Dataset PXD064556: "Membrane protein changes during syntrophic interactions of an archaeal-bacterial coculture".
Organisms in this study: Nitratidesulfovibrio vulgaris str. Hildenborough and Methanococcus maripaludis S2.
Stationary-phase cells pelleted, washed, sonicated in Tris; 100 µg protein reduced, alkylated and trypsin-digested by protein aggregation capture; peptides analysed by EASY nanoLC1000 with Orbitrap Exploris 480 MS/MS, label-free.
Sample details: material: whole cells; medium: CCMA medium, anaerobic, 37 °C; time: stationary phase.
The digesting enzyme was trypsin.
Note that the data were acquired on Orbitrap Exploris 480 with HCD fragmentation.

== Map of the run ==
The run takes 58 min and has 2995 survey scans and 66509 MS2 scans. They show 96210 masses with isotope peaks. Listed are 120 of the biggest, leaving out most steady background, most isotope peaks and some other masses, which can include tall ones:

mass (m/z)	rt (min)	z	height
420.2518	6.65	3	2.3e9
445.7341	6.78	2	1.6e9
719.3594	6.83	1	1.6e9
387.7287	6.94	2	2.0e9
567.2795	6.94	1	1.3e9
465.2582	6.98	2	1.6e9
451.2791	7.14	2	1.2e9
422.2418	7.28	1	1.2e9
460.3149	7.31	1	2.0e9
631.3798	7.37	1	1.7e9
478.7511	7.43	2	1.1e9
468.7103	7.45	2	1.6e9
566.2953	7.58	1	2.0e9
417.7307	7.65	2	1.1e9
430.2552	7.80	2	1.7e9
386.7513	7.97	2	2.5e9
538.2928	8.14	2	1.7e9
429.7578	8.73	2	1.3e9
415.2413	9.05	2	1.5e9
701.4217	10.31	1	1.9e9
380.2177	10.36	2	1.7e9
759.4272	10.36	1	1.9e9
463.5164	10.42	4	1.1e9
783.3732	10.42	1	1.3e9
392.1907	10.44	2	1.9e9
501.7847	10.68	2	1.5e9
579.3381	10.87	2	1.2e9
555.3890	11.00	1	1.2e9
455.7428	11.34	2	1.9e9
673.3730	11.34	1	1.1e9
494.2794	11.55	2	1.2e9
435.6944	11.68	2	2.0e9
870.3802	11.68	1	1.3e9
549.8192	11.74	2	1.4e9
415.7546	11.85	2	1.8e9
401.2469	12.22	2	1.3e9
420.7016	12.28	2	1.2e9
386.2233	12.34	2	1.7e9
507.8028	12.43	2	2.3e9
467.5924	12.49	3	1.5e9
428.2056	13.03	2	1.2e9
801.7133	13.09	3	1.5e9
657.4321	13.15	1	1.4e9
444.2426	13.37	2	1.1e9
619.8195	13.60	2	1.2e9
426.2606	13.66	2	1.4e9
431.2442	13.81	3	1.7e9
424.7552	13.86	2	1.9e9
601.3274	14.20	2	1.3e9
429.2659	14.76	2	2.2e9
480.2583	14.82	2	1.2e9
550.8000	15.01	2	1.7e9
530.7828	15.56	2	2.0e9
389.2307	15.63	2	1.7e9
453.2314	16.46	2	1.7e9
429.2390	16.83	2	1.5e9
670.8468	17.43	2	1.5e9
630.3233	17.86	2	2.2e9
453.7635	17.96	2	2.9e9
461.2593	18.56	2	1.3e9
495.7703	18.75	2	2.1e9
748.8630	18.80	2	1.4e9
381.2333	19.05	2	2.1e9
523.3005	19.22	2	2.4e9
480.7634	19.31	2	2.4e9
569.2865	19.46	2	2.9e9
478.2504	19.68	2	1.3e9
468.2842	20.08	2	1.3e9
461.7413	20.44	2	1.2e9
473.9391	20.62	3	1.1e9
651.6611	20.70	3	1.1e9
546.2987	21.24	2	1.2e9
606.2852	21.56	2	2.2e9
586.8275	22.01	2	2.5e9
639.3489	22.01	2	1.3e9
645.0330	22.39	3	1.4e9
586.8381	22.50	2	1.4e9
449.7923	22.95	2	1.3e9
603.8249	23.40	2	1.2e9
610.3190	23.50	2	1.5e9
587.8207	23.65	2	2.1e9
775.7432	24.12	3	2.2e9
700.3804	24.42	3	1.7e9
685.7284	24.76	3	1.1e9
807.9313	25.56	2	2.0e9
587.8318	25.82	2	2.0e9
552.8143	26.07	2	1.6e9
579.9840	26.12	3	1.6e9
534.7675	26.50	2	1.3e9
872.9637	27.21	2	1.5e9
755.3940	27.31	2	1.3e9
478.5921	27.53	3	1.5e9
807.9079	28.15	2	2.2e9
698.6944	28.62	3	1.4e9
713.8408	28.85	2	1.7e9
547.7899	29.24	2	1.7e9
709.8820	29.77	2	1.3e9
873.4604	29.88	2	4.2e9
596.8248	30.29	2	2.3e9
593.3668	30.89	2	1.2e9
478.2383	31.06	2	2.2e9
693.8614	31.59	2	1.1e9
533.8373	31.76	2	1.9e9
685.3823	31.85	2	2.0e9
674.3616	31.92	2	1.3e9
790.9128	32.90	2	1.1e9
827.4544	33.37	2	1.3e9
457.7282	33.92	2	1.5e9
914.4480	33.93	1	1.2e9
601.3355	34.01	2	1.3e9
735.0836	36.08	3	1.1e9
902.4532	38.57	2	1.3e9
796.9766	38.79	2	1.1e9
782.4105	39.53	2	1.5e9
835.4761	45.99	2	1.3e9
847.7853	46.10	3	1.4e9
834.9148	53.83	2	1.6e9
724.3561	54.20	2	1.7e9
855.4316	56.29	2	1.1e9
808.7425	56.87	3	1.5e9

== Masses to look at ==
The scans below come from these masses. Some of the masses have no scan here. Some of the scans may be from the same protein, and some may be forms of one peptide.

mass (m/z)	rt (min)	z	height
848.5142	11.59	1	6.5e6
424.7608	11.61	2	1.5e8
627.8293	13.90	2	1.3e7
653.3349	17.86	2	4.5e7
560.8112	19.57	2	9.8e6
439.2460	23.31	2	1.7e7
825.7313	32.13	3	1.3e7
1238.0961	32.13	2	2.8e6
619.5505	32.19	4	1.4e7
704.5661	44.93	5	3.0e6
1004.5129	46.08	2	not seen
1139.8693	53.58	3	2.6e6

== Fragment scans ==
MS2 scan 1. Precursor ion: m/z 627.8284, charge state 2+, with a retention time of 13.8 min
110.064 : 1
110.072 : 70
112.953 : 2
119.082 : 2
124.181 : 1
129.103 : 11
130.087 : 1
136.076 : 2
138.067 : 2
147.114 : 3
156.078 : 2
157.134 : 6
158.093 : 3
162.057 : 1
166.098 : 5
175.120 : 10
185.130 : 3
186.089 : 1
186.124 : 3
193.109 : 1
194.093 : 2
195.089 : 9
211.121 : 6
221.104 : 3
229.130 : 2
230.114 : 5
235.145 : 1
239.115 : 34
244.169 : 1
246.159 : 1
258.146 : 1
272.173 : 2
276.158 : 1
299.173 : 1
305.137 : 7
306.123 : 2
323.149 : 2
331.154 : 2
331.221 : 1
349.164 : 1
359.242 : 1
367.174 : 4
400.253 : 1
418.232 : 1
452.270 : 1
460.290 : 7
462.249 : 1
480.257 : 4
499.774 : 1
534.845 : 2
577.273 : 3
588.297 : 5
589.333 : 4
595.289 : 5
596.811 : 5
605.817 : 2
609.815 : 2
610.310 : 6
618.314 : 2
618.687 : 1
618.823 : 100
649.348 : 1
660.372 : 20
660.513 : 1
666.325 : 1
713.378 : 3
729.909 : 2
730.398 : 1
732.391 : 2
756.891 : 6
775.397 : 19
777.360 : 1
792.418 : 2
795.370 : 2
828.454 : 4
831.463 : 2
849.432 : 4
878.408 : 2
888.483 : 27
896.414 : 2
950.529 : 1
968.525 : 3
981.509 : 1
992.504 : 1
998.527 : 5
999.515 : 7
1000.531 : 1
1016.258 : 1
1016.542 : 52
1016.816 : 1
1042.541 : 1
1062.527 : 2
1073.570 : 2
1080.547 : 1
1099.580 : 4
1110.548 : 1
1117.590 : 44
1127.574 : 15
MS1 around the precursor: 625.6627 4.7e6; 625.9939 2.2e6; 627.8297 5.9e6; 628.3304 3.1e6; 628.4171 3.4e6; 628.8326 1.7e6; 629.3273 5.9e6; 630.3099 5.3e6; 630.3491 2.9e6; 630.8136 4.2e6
Ranking:
  HTQLDAETIAR [very high]
From: ATP-dependent protease subunit HslV (hslV, Q72BQ7, Nitratidesulfovibrio vulgaris)
Matched peaks:
- immonium H, 110.072
- y1-NH3, 158.093
- y1, 175.120
- a2, 211.121
- b2-H2O, 221.104
- y2-NH3, 229.130
- int TQ, 230.114
- b2, 239.115
- y2, 246.159
- b3-H2O, 349.164
- y3, 359.242
- b3, 367.174
- y4, 460.290
- b4-H2O, 462.249
- b4, 480.257
- y9-H2O 2+, 499.774
- b5-H2O, 577.273
- y5, 589.333
- b5, 595.289
- precursor-H2O 2+, 618.823
- y6, 660.372
- b6, 666.325
- y7, 775.397
- b7-H2O, 777.360
- b7, 795.370
- b8-H2O, 878.408
- y8, 888.483
- b8, 896.414
- y9-H2O, 998.527
- y9-NH3, 999.515
- y9, 1016.542
- b10-H2O, 1062.527
- y10-H2O, 1099.580
- y10, 1117.590
Likely co-fragmented peptide: ALNASGATEVHVAKDAAEK [z=3] - y1 147.114, b2 185.130, y2 276.158, b3 299.173, y4 418.232, y7 732.391, y8 831.463, y9 968.525

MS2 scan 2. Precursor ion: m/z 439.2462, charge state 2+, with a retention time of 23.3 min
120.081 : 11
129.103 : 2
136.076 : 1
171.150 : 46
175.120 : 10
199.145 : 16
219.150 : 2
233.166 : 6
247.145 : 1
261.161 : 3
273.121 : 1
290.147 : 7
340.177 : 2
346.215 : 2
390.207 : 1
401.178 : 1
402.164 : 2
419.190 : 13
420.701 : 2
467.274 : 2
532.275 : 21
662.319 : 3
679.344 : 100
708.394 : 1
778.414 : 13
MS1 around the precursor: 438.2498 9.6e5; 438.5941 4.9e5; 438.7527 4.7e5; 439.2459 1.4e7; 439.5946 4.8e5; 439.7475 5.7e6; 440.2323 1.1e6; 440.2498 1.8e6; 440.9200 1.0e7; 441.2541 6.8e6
Ranking:
  VVFLEDR [very high]
From: Iron-sulfur cluster-binding protein (DVU_3350, Q725S4, Nitratidesulfovibrio vulgaris)
Matched peaks:
- immonium F, 120.081
- a2, 171.150
- y1, 175.120
- b2, 199.145
- int VF-CO, 219.150
- int FL-CO, 233.166
- int VF, 247.145
- int FL, 261.161
- y2-NH3, 273.121
- y2, 290.147
- y5 2+, 340.177
- b3, 346.215
- int FLE, 390.207
- y3-H2O, 401.178
- y3-NH3, 402.164
- y3, 419.190
- y4, 532.275
- y5-NH3, 662.319
- y5, 679.344
- y6, 778.414

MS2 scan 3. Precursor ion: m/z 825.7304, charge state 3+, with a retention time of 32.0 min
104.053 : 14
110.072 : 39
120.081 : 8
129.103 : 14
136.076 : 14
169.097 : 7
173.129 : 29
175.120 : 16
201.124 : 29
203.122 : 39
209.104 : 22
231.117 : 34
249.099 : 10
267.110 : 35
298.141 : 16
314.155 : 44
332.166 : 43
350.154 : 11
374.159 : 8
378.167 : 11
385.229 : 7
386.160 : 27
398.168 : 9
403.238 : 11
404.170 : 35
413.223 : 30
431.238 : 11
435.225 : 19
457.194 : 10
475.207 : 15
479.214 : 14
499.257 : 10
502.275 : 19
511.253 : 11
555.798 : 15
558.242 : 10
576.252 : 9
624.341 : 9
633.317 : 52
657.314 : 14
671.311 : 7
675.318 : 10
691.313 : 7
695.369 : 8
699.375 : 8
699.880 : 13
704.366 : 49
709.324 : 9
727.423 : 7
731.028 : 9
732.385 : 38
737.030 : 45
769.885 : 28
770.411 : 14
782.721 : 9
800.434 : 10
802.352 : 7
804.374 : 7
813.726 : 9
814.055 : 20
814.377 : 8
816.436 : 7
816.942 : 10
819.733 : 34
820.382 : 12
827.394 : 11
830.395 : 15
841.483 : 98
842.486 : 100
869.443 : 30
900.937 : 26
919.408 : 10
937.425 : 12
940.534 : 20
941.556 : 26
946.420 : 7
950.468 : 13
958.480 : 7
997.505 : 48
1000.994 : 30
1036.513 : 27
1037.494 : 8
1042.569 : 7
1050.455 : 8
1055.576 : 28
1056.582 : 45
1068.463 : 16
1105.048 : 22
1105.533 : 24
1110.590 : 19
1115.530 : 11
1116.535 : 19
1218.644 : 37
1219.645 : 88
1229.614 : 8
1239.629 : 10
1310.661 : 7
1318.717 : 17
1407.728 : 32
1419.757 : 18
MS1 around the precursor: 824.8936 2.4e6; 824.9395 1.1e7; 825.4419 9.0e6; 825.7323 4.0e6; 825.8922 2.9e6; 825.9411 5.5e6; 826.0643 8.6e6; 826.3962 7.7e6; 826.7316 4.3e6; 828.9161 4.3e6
Ranking:
  EHHATVFDMPAELGAHVMGAAQR [very high]
From: HIT family protein (DVU_0395, Q72F20, Nitratidesulfovibrio vulgaris)
Matched peaks:
- immonium M, 104.053
- immonium H, 110.072
- immonium F, 120.081
- int PA, 169.097
- int TV-CO, 173.129
- y1, 175.120
- int TV, 201.124
- int HA, 209.104
- b2-H2O, 249.099
- b2, 267.110
- int PAE, 298.141
- b3-H2O, 386.160
- b3, 404.170
- y8 2+, 435.225
- b4-H2O, 457.194
- b4, 475.207
- y10 2+, 499.257
- y5, 502.275
- y11 2+, 555.798
- b5-H2O, 558.242
- b5, 576.252
- y6, 633.317
- b6-H2O, 657.314
- b6, 675.318
- y14 2+, 704.366
- y7, 732.385
- y21 3+, 737.030
- y15 2+, 769.885
- y22 3+, 782.721
- b7-H2O, 804.374
- precursor-H2O 3+, 819.733
- y16 2+, 827.394
- y8, 869.443
- y17 2+, 900.937
- b8-H2O, 919.408
- b8, 937.425
- y18 2+, 950.468
- y10, 997.505
- y19 2+, 1000.994
- y20 2+, 1036.513
- b9-H2O, 1050.455
- b9, 1068.463
- y21 2+, 1105.048
- y11, 1110.590
- y12, 1239.629
- y13, 1310.661
- y14, 1407.728
Likely co-fragmented peptide: MVTVYDVPANDLIAK [z=2] - b2 231.117, b3 332.166, b6 709.324, y8 841.483, y10 1055.576, y11 1218.644

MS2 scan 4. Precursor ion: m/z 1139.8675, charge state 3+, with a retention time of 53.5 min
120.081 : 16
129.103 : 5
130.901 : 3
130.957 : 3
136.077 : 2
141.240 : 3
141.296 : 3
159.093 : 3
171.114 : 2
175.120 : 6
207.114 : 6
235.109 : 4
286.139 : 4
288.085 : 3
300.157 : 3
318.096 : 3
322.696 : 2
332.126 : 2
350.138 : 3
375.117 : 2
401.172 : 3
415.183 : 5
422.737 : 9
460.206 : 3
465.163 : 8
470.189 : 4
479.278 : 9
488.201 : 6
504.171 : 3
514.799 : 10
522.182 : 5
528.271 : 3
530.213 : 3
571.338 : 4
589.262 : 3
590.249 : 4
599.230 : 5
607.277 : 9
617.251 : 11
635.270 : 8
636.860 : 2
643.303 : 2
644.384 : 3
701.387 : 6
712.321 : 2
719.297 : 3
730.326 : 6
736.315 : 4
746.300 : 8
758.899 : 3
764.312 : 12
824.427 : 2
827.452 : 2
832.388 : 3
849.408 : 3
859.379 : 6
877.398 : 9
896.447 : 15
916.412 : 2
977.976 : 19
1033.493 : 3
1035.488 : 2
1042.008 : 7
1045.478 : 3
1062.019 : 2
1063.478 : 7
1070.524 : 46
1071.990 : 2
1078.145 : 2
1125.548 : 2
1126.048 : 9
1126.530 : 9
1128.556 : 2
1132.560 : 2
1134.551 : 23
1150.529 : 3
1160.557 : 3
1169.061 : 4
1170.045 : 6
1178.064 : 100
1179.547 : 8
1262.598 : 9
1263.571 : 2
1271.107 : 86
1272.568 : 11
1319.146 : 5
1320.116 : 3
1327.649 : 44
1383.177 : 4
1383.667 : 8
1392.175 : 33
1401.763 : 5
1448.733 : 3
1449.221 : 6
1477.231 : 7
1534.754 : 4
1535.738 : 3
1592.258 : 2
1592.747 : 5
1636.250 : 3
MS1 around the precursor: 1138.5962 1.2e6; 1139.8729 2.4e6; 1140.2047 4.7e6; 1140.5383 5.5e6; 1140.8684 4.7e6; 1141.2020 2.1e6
Ranking:
  FSDDGLELWSQGQYGSMDEMLALAEAIRER [very high]
From: HIT family protein (DVU_0395, Q72F20, Nitratidesulfovibrio vulgaris)
Matched peaks:
- immonium F, 120.081
- immonium Y, 136.077
- immonium W, 159.093
- int GL, 171.114
- y1, 175.120
- a2, 207.114
- b2, 235.109
- int DGL, 286.139
- int DDG, 288.085
- int GLE, 300.157
- int SDD, 318.096
- y5 2+, 322.696
- b3-H2O, 332.126
- b3, 350.138
- int SDDG, 375.117
- int DDGL, 401.172
- int DGLE, 415.183
- y7 2+, 422.737
- b4, 465.163
- y8 2+, 479.278
- b5-H2O, 504.171
- y9 2+, 514.799
- b5, 522.182
- y10 2+, 571.338
- a6, 607.277
- b6-H2O, 617.251
- b6, 635.270
- y11 2+, 636.860
- y5, 644.384
- y12 2+, 701.387
- a7, 736.315
- b7-H2O, 746.300
- y13 2+, 758.899
- b7, 764.312
- y14 2+, 824.427
- y7-NH3, 827.452
- a8, 849.408
- b8-H2O, 859.379
- b8, 877.398
- y16 2+, 896.447
- y17 2+, 977.976
- y18-NH3 2+, 1033.493
- a9, 1035.488
- y18 2+, 1042.008
- b9-H2O, 1045.478
- y19-NH3 2+, 1062.019
- b9, 1063.478
- y19 2+, 1070.524
- y20-H2O 2+, 1125.548
- y20-NH3 2+, 1126.048
- y20 2+, 1134.551
- b10, 1150.529
- y21-H2O 2+, 1169.061
- y21 2+, 1178.064
- y22-NH3 2+, 1262.598
- y22 2+, 1271.107
- y23-NH3 2+, 1319.146
- y23 2+, 1327.649
- y24-H2O 2+, 1383.177
- y24-NH3 2+, 1383.667
- y24 2+, 1392.175
- y12, 1401.763
- y25 2+, 1448.733
- y26 2+, 1477.231
- y27 2+, 1534.754
- y28 2+, 1592.258
- y28 2+ 13C, 1592.747

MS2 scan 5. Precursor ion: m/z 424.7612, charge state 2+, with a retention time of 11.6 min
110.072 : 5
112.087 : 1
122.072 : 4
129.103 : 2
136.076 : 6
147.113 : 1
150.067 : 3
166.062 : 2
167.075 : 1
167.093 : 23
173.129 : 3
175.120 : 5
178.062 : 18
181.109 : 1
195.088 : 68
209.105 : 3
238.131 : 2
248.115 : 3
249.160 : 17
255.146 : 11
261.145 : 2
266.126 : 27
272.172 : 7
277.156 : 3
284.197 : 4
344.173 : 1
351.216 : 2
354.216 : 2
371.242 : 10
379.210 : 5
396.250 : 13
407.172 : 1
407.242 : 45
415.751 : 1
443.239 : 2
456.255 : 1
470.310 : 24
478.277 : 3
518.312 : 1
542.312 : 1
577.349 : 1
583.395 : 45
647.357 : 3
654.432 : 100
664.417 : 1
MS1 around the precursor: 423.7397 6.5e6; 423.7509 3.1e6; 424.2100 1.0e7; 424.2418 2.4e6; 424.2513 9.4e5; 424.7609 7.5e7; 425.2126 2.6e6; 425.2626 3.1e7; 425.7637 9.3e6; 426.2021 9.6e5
Ranking:
  GHALVVPR [very high]
From: HIT family protein (DVU_0395, Q72F20, Nitratidesulfovibrio vulgaris)
Matched peaks:
- immonium H, 110.072
- immonium R-NH3, 112.087
- a2, 167.093
- y1, 175.120
- int HA-CO, 181.109
- b2, 195.088
- int HA, 209.105
- a3, 238.131
- b3-H2O, 248.115
- y2-NH3, 255.146
- b3, 266.126
- y2, 272.172
- int ALV, 284.197
- a4, 351.216
- y3-NH3, 354.216
- y3, 371.242
- b4, 379.210
- y7 2+, 396.250
- precursor-H2O 2+, 415.751
- y4, 470.310
- b5, 478.277
- b6, 577.349
- y5, 583.395
- y6, 654.432

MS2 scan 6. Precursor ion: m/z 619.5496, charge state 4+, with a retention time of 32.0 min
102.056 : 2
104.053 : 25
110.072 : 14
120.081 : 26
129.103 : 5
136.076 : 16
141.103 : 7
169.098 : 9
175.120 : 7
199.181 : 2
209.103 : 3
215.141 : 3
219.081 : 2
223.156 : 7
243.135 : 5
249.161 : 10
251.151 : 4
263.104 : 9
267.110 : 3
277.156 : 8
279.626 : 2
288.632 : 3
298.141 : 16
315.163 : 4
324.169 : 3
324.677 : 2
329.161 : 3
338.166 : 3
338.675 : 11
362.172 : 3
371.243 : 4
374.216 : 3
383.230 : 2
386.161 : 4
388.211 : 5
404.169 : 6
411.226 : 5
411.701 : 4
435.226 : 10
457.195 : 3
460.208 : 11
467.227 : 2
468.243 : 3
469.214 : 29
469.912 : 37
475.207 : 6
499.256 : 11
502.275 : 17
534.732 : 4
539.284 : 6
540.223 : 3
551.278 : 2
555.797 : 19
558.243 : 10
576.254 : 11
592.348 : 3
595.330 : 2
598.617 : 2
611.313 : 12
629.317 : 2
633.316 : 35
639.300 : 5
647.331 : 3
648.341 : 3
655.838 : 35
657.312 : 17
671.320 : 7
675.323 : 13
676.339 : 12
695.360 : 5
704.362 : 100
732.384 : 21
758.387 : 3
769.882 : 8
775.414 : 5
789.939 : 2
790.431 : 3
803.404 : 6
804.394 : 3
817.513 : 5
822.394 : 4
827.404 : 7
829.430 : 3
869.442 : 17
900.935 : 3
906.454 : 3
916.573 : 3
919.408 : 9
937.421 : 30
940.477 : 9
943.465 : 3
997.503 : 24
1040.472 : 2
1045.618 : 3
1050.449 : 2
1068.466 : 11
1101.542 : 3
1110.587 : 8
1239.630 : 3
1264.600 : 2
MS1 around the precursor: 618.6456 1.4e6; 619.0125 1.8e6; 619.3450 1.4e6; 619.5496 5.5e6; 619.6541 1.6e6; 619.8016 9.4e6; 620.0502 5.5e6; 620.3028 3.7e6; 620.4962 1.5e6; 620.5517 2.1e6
The same neutral mass as scan 3, in a different charge state and at about the same time. Recurring here: that scan's y10 2+, y11, y11 2+, y12, y14 2+, y15 2+, y16 2+ and y17 2+.
Ranking:
  EHHATVFDMPAELGAHVMGAAQR [very high]
From: HIT family protein (DVU_0395, Q72F20, Nitratidesulfovibrio vulgaris)
Matched peaks:
- a1, 102.056
- immonium M, 104.053
- immonium H, 110.072
- immonium F, 120.081
- int PA-CO, 141.103
- int PA, 169.098
- y1, 175.120
- int HA, 209.103
- int EL-CO, 215.141
- int EL, 243.135
- int FD, 263.104
- b2, 267.110
- b5-H2O 2+, 279.626
- b5 2+, 288.632
- int PAE, 298.141
- b6-H2O 2+, 329.161
- b6 2+, 338.166
- int VFD, 362.172
- y3, 374.216
- b3-H2O, 386.161
- b3, 404.169
- int PAEL, 411.226
- b7 2+, 411.701
- y8 2+, 435.226
- b4-H2O, 457.195
- b8-H2O 2+, 460.208
- b8 2+, 469.214
- y14 3+, 469.912
- b4, 475.207
- y10 2+, 499.256
- y5, 502.275
- b9 2+, 534.732
- int PAELGA, 539.284
- y11 2+, 555.797
- b5-H2O, 558.243
- b5, 576.254
- y12-H2O 2+, 611.313
- y6, 633.316
- y13-NH3 2+, 647.331
- y13 2+, 655.838
- b6-H2O, 657.312
- b6, 675.323
- y14-H2O 2+, 695.360
- y14 2+, 704.362
- y7, 732.384
- y15 2+, 769.882
- b7, 822.394
- y16 2+, 827.404
- y8, 869.442
- y17 2+, 900.935
- b8-H2O, 919.408
- b8, 937.421
- y9, 940.477
- y10, 997.503
- a9, 1040.472
- b9-H2O, 1050.449
- b9, 1068.466
- y11, 1110.587
- y12, 1239.630

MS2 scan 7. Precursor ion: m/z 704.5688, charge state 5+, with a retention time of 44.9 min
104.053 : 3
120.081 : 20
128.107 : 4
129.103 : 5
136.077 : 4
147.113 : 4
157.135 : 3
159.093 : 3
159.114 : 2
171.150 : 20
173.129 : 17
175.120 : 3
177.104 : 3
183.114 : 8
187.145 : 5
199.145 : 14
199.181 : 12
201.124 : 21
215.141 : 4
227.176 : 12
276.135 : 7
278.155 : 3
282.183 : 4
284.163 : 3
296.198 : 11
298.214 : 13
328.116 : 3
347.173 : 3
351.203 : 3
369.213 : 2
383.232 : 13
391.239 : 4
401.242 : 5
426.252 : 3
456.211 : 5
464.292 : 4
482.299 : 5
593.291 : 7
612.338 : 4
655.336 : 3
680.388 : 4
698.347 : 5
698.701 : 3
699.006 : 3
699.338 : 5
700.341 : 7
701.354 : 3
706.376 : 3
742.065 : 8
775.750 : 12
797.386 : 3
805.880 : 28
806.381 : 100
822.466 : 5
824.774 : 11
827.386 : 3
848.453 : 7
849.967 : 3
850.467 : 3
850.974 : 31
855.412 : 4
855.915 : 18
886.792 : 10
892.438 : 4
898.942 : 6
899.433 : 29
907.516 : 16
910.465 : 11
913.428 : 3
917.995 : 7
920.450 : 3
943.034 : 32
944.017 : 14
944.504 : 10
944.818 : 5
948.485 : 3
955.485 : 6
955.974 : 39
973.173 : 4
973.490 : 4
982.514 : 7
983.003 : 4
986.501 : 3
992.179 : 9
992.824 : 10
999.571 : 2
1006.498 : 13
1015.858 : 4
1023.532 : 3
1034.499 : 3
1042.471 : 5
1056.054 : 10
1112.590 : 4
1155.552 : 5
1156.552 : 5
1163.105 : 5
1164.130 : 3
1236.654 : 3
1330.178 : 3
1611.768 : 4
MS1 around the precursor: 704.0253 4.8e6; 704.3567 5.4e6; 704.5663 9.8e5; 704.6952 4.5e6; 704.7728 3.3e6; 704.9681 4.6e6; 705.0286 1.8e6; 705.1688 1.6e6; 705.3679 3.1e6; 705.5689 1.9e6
Ranking:
  VVAGFAGSTADAFTLFEHFEAKLEEHRGNLVR [high]
From: ATP-dependent protease subunit HslV (hslV, Q72BQ7, Nitratidesulfovibrio vulgaris)
Matched peaks:
- immonium F, 120.081
- a2, 171.150
- y1, 175.120
- b2, 199.145
- int AGF, 276.135
- int AGFA, 347.173
- y7 2+, 426.252
- y15 3+, 612.338
- y16 3+, 655.336
- y18 3+, 742.065
- y19 3+, 775.750
- y20 3+, 824.774
- y21 3+, 848.453
- y22 3+, 886.792
- y23 3+, 910.465
- y15 2+, 917.995
- y25 3+, 973.173
- y16-H2O 2+, 973.490
- y16 2+, 982.514
- y26 3+, 992.179
- y27 3+, 1015.858
- y17 2+, 1056.054
- y18 2+, 1112.590
- y19 2+, 1163.105
- y20 2+, 1236.654
Likely co-fragmented peptide: WRVPSYMNWDALGVMMR [z=3] - y5 593.291, y6 706.376, b7 920.450, b8 1034.499

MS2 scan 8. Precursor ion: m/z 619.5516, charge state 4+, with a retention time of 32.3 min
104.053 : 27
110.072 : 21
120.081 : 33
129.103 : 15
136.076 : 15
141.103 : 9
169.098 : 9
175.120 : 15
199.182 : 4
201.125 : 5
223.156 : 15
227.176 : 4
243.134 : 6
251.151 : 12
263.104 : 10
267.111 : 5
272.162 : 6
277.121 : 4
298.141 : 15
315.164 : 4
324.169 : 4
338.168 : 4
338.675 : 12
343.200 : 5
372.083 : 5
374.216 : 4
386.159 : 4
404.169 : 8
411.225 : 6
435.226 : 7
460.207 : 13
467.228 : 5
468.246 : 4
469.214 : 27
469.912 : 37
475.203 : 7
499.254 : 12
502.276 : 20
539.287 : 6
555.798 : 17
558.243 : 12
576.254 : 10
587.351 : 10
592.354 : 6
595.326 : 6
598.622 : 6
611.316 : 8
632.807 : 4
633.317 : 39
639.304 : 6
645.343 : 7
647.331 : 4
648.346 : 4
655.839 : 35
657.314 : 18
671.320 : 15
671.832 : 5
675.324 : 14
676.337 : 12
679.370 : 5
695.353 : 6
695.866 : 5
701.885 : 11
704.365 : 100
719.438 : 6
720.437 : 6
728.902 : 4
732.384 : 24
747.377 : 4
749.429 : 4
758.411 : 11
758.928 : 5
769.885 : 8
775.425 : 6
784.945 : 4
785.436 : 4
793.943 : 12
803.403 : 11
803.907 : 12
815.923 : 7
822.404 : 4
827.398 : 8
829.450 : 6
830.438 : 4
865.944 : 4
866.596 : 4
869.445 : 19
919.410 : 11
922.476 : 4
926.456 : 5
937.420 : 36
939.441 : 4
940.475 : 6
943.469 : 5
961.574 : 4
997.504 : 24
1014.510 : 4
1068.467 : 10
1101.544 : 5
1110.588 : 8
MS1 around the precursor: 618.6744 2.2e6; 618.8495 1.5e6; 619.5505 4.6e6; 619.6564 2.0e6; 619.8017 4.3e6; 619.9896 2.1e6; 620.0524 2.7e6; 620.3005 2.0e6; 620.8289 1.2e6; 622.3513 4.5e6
The same neutral mass as scan 3, at another charge and at about the same time. Shared peaks include scan 3's y8 2+, y10, y10 2+, y11, y11 2+, y14 2+, y15 2+ and y16 2+.
Ranking:
  EHHATVFDMPAELGAHVMGAAQR [very high]
From: HIT family protein (DVU_0395, Q72F20, Nitratidesulfovibrio vulgaris)
Matched peaks:
- immonium M, 104.053
- immonium H, 110.072
- immonium F, 120.081
- int PA-CO, 141.103
- int PA, 169.098
- y1, 175.120
- int TV, 201.125
- int EL, 243.134
- int FD, 263.104
- b2, 267.111
- int ATV, 272.162
- int PAE, 298.141
- b6 2+, 338.168
- y3, 374.216
- b3-H2O, 386.159
- b3, 404.169
- int PAEL, 411.225
- y8 2+, 435.226
- b8-H2O 2+, 460.207
- int PAELG, 468.246
- b8 2+, 469.214
- y14 3+, 469.912
- b4, 475.203
- y10 2+, 499.254
- y5, 502.276
- int PAELGA, 539.287
- y11 2+, 555.798
- b5-H2O, 558.243
- b5, 576.254
- y12-H2O 2+, 611.316
- y6, 633.317
- y13-NH3 2+, 647.331
- y13 2+, 655.839
- b6-H2O, 657.314
- b6, 675.324
- y14-H2O 2+, 695.353
- y14 2+, 704.365
- y7, 732.384
- y15 2+, 769.885
- y16 2+, 827.398
- y8, 869.445
- b8-H2O, 919.410
- b8, 937.420
- y9, 940.475
- y10, 997.504
- b9, 1068.467
- y11, 1110.588

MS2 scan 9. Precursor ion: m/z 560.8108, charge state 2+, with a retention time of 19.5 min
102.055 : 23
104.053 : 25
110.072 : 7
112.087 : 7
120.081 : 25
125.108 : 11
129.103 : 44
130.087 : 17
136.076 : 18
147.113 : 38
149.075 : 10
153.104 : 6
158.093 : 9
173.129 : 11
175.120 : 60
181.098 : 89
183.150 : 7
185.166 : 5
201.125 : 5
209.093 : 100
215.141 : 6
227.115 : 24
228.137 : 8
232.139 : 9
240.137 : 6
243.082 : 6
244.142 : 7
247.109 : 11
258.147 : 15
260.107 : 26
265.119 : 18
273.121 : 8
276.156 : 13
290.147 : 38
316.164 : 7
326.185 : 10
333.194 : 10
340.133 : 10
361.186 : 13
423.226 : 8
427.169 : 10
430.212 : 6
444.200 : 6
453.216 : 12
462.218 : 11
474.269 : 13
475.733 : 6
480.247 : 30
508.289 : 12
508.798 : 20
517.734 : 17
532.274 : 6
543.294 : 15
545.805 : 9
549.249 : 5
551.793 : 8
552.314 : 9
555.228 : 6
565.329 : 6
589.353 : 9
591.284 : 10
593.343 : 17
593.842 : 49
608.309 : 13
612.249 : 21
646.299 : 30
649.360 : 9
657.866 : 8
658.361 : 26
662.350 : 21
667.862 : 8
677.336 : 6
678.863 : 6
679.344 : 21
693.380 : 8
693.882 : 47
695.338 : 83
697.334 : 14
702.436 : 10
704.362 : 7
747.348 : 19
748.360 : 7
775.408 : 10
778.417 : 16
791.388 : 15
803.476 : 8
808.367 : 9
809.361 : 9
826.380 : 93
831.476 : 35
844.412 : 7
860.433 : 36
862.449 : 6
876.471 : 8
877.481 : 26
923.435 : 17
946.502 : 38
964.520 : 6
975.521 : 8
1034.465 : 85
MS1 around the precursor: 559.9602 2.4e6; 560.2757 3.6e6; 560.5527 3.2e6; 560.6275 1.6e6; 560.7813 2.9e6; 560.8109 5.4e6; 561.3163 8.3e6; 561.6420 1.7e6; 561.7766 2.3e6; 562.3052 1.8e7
Relative to scan 2, the neutral mass is about 243.13 Da heavier. The peaks in common include scan 2's y1, y2, y4, y5 and y6. Shifted by that mass: that scan's b3 to 589.353 (b5 here).
Ranking:
  SRVVFLEDR [very high]
From: Iron-sulfur cluster-binding protein (DVU_3350, Q725S4, Nitratidesulfovibrio vulgaris)
Matched peaks:
- immonium E, 102.055
- immonium R-NH3, 112.087
- immonium F, 120.081
- y1-NH3, 158.093
- y1, 175.120
- b2-NH3, 227.115
- b2, 244.142
- y2-NH3, 273.121
- y2, 290.147
- b3-NH3, 326.185
- y8-H2O 2+, 508.289
- y4, 532.274
- b5, 589.353
- y5, 679.344
- b6, 702.436
- y6, 778.417
- a7, 803.476
- b7, 831.476
- y7, 877.481
- b8, 946.502
Likely co-fragmented peptide: MQLTPNEMR [z=2] - b2 260.107, y4 549.249, y5 646.299, y6 747.348, y7 860.433

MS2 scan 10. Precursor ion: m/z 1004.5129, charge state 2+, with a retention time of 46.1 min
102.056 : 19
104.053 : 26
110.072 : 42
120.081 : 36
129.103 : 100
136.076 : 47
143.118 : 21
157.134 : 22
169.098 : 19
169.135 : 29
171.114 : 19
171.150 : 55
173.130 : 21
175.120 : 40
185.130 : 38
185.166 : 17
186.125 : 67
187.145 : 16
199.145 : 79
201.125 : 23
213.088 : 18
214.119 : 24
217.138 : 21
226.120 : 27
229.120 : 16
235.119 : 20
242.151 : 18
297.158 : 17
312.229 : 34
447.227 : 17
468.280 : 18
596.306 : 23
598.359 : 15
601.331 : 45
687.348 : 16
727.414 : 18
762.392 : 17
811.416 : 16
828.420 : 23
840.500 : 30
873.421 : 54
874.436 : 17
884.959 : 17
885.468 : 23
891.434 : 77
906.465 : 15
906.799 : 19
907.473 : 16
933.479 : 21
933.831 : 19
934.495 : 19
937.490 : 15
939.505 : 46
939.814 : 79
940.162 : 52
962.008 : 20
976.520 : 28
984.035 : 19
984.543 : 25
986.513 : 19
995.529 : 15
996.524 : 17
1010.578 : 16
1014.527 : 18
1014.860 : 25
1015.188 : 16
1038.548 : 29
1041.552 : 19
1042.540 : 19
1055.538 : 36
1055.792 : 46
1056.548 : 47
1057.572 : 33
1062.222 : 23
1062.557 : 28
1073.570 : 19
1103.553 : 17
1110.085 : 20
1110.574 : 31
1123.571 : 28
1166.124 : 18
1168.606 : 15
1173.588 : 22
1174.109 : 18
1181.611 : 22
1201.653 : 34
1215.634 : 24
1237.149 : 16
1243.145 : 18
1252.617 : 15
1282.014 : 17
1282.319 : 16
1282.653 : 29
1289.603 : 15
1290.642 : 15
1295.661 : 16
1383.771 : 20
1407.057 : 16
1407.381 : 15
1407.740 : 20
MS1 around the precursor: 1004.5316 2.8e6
Ranking: not identified

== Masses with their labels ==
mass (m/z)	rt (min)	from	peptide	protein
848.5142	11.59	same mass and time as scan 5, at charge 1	GHALVVPR	HIT family protein (Q72F20)
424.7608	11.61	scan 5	GHALVVPR	HIT family protein (Q72F20)
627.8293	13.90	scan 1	HTQLDAETIAR	hslV
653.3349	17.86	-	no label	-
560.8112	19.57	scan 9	SRVVFLEDR	Iron-sulfur cluster-binding protein (Q725S4)
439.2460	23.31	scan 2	VVFLEDR	Iron-sulfur cluster-binding protein (Q725S4)
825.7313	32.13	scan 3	EHHATVFDMPAELGAHVMGAAQR	HIT family protein (Q72F20)
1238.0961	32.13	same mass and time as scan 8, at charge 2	EHHATVFDMPAELGAHVMGAAQR	HIT family protein (Q72F20)
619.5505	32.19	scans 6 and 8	EHHATVFDMPAELGAHVMGAAQR	HIT family protein (Q72F20)
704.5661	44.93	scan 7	VVAGFAGSTADAFTLFEHFEAKLEEHRGNLVR	hslV
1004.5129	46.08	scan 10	no label	-
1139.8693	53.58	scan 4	FSDDGLELWSQGQYGSMDEMLALAEAIRER	HIT family protein (Q72F20)

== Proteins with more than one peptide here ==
- Scans 1 and 7: 2 peptides of ATP-dependent protease subunit HslV (hslV, Q72BQ7, Nitratidesulfovibrio vulgaris). These scans cover residues 48-79 and 145-155 of its 181 residues.
- Scans 2 and 9: 2 peptides of Iron-sulfur cluster-binding protein (DVU_3350, Q725S4, Nitratidesulfovibrio vulgaris). These scans cover residues 2-10 of its 77 residues.
- Scans 3, 4, 5, 6 and 8: 3 peptides of HIT family protein (DVU_0395, Q72F20, Nitratidesulfovibrio vulgaris). These scans cover residues 39-69 and 108-137 of its 139 residues.